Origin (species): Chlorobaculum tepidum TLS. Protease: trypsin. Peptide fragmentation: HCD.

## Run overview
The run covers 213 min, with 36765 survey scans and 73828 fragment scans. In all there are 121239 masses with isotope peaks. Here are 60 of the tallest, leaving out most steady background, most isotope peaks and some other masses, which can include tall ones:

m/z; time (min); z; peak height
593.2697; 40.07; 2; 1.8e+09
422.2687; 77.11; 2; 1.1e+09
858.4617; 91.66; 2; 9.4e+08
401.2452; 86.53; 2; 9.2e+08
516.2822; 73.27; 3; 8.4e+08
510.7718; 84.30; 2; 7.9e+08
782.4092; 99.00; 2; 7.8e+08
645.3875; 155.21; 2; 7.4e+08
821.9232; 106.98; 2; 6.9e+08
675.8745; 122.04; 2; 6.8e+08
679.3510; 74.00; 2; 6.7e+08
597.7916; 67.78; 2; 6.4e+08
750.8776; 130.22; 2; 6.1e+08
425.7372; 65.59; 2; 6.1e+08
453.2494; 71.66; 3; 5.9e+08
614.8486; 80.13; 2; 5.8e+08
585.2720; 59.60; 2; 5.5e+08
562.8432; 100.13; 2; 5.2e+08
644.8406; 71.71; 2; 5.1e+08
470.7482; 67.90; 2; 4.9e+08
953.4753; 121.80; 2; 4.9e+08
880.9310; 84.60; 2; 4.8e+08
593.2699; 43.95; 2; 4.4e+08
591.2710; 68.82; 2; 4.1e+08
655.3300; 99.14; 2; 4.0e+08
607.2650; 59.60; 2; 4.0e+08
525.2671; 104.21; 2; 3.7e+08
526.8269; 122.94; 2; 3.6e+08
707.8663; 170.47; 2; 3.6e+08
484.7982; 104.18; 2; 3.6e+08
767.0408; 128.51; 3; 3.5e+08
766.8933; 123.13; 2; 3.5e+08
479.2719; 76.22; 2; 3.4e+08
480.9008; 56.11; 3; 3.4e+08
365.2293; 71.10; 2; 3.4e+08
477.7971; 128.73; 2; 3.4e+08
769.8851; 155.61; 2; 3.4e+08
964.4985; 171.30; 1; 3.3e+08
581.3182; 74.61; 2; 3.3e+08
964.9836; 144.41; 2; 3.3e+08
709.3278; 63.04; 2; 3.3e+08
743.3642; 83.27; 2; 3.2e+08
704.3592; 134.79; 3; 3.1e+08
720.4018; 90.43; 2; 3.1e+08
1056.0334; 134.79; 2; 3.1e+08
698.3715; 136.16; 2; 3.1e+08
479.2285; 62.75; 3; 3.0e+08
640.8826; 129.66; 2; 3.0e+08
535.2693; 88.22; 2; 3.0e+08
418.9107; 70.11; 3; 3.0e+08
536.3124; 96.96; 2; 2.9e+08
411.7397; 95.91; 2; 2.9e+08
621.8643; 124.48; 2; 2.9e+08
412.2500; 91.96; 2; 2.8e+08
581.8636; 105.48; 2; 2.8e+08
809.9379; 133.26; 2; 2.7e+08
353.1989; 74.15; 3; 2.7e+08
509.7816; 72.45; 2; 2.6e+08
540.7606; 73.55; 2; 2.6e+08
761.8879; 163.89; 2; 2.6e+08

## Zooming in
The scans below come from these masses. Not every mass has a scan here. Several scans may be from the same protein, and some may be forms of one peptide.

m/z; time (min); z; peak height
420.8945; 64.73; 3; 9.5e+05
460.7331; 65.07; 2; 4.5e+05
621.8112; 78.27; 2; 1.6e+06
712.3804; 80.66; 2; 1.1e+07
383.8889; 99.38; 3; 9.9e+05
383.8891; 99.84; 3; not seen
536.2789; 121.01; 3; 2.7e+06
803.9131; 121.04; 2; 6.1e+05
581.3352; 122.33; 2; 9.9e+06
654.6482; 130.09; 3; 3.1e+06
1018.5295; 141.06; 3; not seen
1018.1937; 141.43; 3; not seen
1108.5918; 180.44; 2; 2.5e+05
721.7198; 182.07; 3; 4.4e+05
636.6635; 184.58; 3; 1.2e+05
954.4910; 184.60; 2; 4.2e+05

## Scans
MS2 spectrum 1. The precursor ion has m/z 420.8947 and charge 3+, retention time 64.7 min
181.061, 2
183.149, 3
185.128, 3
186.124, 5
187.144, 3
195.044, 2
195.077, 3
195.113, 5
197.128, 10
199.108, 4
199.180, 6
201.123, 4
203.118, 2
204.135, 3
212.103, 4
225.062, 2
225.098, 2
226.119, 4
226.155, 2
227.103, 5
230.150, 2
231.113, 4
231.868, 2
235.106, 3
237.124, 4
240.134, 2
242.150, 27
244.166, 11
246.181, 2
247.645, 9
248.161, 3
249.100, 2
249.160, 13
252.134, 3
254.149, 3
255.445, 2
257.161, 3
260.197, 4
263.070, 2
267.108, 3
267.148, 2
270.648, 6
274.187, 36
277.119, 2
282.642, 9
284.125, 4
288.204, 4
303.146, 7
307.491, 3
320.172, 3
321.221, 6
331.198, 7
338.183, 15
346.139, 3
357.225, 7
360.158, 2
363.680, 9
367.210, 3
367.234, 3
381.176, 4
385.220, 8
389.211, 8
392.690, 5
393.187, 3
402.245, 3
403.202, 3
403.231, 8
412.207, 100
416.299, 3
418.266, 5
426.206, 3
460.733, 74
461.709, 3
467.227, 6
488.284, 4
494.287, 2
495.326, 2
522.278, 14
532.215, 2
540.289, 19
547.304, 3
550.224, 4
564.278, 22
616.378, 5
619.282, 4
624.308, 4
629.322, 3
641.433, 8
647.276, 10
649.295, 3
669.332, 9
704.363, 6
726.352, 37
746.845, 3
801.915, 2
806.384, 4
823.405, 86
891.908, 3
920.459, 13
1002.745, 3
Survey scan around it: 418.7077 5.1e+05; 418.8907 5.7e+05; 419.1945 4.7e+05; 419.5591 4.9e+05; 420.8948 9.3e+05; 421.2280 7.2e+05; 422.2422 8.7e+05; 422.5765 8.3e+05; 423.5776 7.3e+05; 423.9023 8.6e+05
Match: GIAVPPGEHEVR, firm, 99%
Matched peaks:
185.128,internal IA
195.113,internal PP
197.128,internal VP
242.150,b3
249.100,internal EH-H2O
252.134,internal PPG
257.161,y2-NH3
267.108,internal EH
270.648,y4²⁺
274.187,y2
284.125,internal PGE
363.680,y6²⁺
381.176,internal PPGE
385.220,y3-H2O
403.202,y7-H2O²⁺
403.231,y3
412.207,y7²⁺
460.733,y8²⁺
522.278,y4-H2O
540.289,y4
550.224,internal PGEHE
647.276,internal PPGEHE
649.295,internal PGEHEV
669.332,y5
726.352,y6
806.384,y7-NH3
823.405,y7
920.459,y8

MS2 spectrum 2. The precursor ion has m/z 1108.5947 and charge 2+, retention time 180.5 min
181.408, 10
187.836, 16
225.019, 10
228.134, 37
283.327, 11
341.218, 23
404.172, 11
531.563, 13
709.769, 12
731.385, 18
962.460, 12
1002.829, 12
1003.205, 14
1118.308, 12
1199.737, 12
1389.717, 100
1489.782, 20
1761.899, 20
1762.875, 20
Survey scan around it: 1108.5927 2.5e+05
Match: LNLISGEVPVAVYELAGSMPR via the M+1 peak, good, 90%
Matched peaks:
228.134,b2
341.218,b3
731.385,y7
1389.717,y13

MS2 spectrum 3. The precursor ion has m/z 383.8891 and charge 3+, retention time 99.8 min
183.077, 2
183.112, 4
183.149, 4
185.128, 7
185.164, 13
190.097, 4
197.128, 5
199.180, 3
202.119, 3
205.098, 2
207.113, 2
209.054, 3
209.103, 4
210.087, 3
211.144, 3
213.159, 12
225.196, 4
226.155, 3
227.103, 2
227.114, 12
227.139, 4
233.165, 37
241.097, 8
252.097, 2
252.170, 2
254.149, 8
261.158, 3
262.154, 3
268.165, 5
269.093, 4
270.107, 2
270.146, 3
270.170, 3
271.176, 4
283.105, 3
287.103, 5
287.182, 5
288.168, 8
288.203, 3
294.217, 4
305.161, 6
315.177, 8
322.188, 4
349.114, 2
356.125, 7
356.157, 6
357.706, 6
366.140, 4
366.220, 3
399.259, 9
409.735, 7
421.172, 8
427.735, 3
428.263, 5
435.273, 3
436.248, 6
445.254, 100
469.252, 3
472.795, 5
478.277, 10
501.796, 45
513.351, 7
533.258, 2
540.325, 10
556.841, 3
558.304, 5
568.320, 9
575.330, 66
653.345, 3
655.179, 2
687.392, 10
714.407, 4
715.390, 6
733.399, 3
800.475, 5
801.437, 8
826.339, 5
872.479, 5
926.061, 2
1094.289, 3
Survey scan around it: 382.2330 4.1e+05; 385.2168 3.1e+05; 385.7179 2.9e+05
Match: FLASRPGVFR, firm, 99%
Matched peaks:
185.128,internal LA
233.165,a2
254.149,internal PGV
261.158,b2
288.168,b5²⁺
305.161,y2-NH3
315.177,internal ASR
322.188,y2
357.706,y6-NH3²⁺
366.220,y6²⁺
409.735,y7²⁺
428.263,internal LASR
436.248,y8-H2O²⁺
445.254,y8²⁺
478.277,y4
501.796,y9²⁺
558.304,b5-NH3
575.330,b5
714.407,y6-NH3
801.437,y7-NH3
872.479,y8-NH3

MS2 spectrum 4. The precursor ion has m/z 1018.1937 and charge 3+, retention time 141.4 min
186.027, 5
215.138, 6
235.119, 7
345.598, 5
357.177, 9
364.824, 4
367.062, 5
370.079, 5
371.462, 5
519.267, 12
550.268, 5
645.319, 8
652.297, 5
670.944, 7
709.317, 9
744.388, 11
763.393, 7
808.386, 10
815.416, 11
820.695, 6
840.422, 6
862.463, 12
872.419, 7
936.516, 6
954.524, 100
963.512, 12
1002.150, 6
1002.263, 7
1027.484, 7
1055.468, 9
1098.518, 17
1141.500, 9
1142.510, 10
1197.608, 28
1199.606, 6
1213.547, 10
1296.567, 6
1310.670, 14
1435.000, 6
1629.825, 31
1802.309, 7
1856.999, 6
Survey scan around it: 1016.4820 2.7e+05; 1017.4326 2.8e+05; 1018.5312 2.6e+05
Match: VEQLYHEQAVLIPTFSPHTVSTTEGIR, good, 90%
Matched peaks:
357.177,b3
763.393,y7
815.416,y15²⁺
862.463,y8
963.512,y9
1027.484,b8
1098.518,b9
1310.670,b11
1629.825,y15

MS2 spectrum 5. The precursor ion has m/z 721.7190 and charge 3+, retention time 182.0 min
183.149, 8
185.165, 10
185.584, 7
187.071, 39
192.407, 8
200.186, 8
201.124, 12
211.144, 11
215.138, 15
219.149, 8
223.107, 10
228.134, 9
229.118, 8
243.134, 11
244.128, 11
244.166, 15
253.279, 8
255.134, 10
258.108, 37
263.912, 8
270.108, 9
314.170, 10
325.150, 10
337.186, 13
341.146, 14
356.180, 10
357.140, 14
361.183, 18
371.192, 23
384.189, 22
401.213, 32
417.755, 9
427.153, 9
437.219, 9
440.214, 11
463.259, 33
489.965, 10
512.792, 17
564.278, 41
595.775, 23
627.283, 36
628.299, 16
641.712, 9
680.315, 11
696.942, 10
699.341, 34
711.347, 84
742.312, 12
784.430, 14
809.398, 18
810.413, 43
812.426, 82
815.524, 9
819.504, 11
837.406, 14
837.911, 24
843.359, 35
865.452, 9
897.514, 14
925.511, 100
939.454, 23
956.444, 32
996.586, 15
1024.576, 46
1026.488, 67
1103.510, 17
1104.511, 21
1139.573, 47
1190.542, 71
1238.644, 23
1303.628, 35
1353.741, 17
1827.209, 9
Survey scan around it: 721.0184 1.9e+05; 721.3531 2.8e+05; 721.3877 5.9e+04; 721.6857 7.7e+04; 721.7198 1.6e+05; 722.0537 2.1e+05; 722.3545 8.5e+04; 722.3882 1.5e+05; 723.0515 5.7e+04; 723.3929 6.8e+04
Match: VRAEGDALLVLSEVFYPER, firm, 99%
Matched peaks:
187.071,internal EG
201.124,internal LS
229.118,internal EV
258.108,internal AEG
356.180,y5²⁺
384.189,y3-NH3
401.213,y3
463.259,b9²⁺
512.792,b10²⁺
564.278,y4
628.299,b6
699.341,b7
711.347,y5
784.430,a8
810.413,y6
812.426,b8
897.514,a9
925.511,b9
939.454,y7
996.586,a10
1024.576,b10
1026.488,y8
1139.573,y9
1238.644,y10
1353.741,b13

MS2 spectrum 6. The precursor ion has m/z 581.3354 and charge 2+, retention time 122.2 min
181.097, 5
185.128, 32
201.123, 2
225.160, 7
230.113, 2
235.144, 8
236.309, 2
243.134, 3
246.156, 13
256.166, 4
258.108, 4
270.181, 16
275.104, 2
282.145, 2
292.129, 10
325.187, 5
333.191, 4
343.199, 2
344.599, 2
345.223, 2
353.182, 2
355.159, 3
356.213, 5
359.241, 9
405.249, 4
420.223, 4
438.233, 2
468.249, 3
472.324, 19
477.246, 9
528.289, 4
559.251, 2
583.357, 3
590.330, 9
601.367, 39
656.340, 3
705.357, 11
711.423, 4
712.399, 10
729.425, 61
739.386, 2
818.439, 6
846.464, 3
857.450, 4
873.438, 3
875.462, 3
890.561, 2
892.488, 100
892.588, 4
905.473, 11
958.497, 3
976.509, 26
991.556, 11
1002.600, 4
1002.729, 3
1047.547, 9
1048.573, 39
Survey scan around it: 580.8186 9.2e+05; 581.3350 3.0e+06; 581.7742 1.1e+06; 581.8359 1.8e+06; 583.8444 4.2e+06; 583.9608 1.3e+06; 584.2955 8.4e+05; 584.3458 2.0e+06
Match: LGVYQELLAR, firm, 99%
Matched peaks:
230.113,internal QE-CO
243.134,internal EL
246.156,y2
258.108,internal QE
270.181,b3
292.129,internal YQ
356.213,y6-H2O²⁺
359.241,y3
438.233,y7-NH3²⁺
472.324,y4
583.357,y5-H2O
601.367,y5
712.399,y6-NH3
729.425,y6
875.462,y7-NH3
892.488,y7
991.556,y8
1048.573,y9
Likely interfering peptide: LAASIDLGSWK (2+, m/z 580.82): b2 185.128, b3 256.166, y2 333.191, b4 343.199, y3 420.223, y4 477.246, y5 590.330, y6 705.357, y7 818.439, y8 905.473, y9 976.509, y10 1047.547

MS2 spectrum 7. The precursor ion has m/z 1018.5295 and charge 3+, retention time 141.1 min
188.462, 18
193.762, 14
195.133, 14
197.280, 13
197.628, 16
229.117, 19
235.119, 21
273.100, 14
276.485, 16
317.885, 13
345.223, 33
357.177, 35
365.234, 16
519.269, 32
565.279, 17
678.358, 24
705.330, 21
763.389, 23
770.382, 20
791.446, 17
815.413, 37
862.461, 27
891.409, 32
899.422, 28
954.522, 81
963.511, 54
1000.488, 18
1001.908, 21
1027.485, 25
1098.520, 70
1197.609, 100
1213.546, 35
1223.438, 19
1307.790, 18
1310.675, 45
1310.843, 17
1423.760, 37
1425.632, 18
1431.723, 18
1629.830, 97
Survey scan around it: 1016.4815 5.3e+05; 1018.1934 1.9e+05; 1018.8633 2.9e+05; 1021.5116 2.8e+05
Match: VEQLYHEQAVLIPTFSPHTVSTTEGIR via the M+1 peak, firm, 99%
Matched peaks:
229.117,b2
235.119,internal PH
345.223,y3
357.177,b3
763.389,y7
770.382,b6
815.413,y15²⁺
862.461,y8
899.422,b7
963.511,y9
1027.485,b8
1098.520,b9
1310.675,b11
1423.760,b12
1431.723,y13
1629.830,y15

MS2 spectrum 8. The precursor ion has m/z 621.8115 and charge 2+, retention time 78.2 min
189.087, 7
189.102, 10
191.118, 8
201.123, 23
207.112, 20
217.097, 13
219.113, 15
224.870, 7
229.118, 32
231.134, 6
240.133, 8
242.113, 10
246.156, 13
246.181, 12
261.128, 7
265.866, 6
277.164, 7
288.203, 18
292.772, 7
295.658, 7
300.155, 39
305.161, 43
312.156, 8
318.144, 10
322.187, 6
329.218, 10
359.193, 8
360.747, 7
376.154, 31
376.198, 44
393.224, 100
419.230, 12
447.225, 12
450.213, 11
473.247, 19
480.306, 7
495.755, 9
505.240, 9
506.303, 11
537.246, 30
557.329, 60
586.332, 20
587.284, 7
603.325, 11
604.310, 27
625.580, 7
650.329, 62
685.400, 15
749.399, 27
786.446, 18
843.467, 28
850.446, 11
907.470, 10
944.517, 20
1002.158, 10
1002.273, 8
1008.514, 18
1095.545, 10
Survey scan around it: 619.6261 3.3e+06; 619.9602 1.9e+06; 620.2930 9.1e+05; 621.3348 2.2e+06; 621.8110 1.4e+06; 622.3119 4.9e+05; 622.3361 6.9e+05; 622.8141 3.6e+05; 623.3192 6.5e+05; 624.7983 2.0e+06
Match: FSTGTVLSM[+15.9949]QR, firm, 99%
Matched peaks:
207.112,a2
217.097,b2-H2O
318.144,b3-H2O
359.193,internal TGTV
447.225,internal VLSM[+15.9949]
450.213,y3
473.247,y4-CH4SO
495.755,y9-H2O²⁺
537.246,y4
586.332,y5-CH4SO
650.329,y5
685.400,y6-CH4SO
749.399,y6
786.446,y7-CH4SO
843.467,y8-CH4SO
850.446,y7
907.470,y8
944.517,y9-CH4SO
1008.514,y9
1095.545,y10

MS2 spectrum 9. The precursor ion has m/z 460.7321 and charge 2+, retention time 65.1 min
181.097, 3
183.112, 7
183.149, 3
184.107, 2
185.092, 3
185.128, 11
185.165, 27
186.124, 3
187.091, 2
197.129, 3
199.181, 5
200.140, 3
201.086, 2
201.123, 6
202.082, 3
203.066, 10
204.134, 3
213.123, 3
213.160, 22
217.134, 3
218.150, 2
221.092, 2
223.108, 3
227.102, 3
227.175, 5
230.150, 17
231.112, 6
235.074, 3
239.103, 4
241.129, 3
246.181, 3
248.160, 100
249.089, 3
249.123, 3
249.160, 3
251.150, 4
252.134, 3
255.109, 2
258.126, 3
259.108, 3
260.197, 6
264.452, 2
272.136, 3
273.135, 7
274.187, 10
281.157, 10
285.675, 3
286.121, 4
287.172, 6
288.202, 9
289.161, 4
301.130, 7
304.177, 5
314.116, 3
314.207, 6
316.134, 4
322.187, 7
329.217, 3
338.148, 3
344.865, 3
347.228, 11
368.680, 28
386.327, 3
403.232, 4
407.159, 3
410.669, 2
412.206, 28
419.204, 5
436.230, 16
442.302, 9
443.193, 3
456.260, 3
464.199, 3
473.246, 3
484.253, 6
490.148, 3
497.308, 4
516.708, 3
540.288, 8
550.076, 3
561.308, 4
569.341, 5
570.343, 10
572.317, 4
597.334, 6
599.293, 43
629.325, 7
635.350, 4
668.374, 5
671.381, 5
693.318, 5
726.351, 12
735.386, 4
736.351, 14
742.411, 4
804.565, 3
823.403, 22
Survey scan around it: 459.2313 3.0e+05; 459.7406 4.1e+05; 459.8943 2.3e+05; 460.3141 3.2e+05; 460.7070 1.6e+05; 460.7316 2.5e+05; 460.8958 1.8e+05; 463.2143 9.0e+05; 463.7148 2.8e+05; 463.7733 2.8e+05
Relative to scan 1, this peptide measures about 340.21 Da lighter. Shared peaks include scan 1's y2, y3, y4, y6, y7 and y7²⁺.
Match: PPGEHEVR, fair, 80%
Matched peaks:
252.134,b3
274.187,y2
403.232,y3
412.206,y7²⁺
540.288,y4
726.351,y6
823.403,y7

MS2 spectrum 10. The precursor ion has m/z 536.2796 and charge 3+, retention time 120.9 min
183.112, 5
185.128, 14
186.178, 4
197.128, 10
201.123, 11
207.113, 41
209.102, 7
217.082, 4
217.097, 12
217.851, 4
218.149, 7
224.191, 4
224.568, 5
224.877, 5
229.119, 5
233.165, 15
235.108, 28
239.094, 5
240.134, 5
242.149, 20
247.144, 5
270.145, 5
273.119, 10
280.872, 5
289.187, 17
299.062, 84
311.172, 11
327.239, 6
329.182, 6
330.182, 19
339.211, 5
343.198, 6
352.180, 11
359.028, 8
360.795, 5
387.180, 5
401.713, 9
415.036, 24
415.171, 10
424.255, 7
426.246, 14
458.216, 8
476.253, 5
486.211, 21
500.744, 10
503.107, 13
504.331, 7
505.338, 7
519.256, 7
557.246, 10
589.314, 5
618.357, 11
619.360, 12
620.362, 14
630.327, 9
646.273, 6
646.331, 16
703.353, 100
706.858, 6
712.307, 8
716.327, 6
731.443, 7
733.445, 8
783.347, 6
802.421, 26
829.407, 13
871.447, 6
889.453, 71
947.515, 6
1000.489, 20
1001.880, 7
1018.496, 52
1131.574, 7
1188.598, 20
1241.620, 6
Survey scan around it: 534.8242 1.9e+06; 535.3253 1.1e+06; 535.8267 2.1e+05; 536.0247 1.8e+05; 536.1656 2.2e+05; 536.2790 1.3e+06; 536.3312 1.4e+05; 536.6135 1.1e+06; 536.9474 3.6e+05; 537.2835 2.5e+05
Match: FSLAGIESVGGYHAAK, firm, 99%
Matched peaks:
185.128,internal LA
201.123,y2-NH3
207.113,a2
209.102,internal HA
217.082,internal ES
217.097,b2-H2O
218.149,y2
235.108,b2
242.149,internal LAG
289.187,y3
329.182,internal SLAG
330.182,b3-H2O
352.180,y7²⁺
401.713,y8²⁺
415.171,internal GGYH
426.246,y4
476.253,b5
500.744,y10-H2O²⁺
589.314,y5
630.327,y13²⁺
646.331,y6
703.353,y7
802.421,y8
871.447,y9-H2O
889.453,y9
1000.489,y10-H2O
1018.496,y10
1131.574,y11
1188.598,y12
1241.620,y13-H2O

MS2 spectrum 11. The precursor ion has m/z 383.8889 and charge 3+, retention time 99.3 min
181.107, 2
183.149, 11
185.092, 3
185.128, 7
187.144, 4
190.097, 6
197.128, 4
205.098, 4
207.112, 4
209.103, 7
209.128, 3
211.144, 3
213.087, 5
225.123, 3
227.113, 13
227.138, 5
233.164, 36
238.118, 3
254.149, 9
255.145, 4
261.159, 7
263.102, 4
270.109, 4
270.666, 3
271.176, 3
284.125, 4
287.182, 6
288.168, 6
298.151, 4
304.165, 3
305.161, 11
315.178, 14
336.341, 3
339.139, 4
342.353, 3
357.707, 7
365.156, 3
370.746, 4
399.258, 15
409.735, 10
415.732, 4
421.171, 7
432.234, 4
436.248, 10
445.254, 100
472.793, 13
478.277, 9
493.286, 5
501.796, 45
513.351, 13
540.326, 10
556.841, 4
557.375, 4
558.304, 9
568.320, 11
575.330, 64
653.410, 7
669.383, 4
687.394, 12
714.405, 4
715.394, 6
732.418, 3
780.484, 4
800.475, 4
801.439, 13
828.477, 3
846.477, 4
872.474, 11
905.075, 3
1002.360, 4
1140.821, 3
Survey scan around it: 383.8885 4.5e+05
The same precursor as scan 3. Shared peaks include that scan's b2, b5, b5²⁺, y4, y7²⁺, y8²⁺ and y9²⁺.
Match: FLASRPGVFR, firm, 99%
Matched peaks:
185.128,internal LA
233.164,a2
254.149,internal PGV
261.159,b2
288.168,b5²⁺
304.165,internal GVF
305.161,y2-NH3
315.178,internal ASR
357.707,y6-NH3²⁺
409.735,y7²⁺
436.248,y8-H2O²⁺
445.254,y8²⁺
478.277,y4
493.286,y9-NH3²⁺
501.796,y9²⁺
558.304,b5-NH3
575.330,b5
714.405,y6-NH3
800.475,a8
801.439,y7-NH3
828.477,b8
872.474,y8-NH3

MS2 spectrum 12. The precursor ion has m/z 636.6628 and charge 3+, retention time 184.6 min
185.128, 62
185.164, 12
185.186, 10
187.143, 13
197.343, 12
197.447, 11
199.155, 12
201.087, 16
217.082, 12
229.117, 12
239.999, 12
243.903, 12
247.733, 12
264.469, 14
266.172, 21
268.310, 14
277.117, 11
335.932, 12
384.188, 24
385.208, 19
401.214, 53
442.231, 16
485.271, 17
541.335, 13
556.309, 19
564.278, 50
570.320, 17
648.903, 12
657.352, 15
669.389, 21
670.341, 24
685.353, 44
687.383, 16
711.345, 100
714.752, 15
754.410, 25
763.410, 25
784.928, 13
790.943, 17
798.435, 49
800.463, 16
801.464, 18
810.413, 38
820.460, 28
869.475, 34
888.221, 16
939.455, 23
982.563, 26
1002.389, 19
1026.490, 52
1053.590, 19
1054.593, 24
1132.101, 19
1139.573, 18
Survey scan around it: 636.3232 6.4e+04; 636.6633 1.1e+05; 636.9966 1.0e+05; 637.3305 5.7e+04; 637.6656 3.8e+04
Relative to scan 5, this peptide measures about 255.17 Da lighter. The peaks in common include scan 5's y3, y4, y5, y6, y7, y8 and y9. Shifted by that mass: scan 5's b9 to 670.341 (b7 here).
Match: AEGDALLVLSEVFYPER, firm, 99%
Matched peaks:
201.087,b2
384.188,y3-NH3
401.214,y3
564.278,y4
670.341,b7
711.345,y5
810.413,y6
939.455,y7
1026.490,y8
1139.573,y9

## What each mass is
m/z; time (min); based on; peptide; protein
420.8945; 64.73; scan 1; GIAVPPGEHEVR; YfhO family protein (Q8KAF7)
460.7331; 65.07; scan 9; PPGEHEVR (uncertain); YfhO family protein (Q8KAF7), if the peptide is right
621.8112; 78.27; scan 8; FSTGTVLSM[+15.9949]QR; YfhO family protein (Q8KAF7)
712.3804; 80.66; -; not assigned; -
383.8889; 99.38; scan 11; FLASRPGVFR; YfhO family protein (Q8KAF7)
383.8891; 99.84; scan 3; FLASRPGVFR; YfhO family protein (Q8KAF7)
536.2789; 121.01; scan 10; FSLAGIESVGGYHAAK; YfhO family protein (Q8KAF7)
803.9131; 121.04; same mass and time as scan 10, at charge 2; FSLAGIESVGGYHAAK; YfhO family protein (Q8KAF7)
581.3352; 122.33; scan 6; LGVYQELLAR; YfhO family protein (Q8KAF7)
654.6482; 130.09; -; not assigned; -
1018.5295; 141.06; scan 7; VEQLYHEQAVLIPTFSPHTVSTTEGIR via the M+1 peak; Calcium/calmodulin-dependent protein kinase II association-domain domain-containing protein (Q8KCQ9)
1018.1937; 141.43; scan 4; VEQLYHEQAVLIPTFSPHTVSTTEGIR; Calcium/calmodulin-dependent protein kinase II association-domain domain-containing protein (Q8KCQ9)
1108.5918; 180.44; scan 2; LNLISGEVPVAVYELAGSMPR via the M+1 peak; YfhO family protein (Q8KAF7)
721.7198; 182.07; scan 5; VRAEGDALLVLSEVFYPER; YfhO family protein (Q8KAF7)
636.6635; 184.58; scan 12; AEGDALLVLSEVFYPER; YfhO family protein (Q8KAF7)
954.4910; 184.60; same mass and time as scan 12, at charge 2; AEGDALLVLSEVFYPER; YfhO family protein (Q8KAF7)

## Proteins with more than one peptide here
- Scans 1, 2, 3, 5, 6, 8, 10, 11 and 12: 8 peptides of YfhO family protein (CT2205, Q8KAF7). These scans cover residues 531-540, 553-578, 615-635, 678-688, 697-715 and 736-747 of its 793 residues. Scan 9 may belong here too.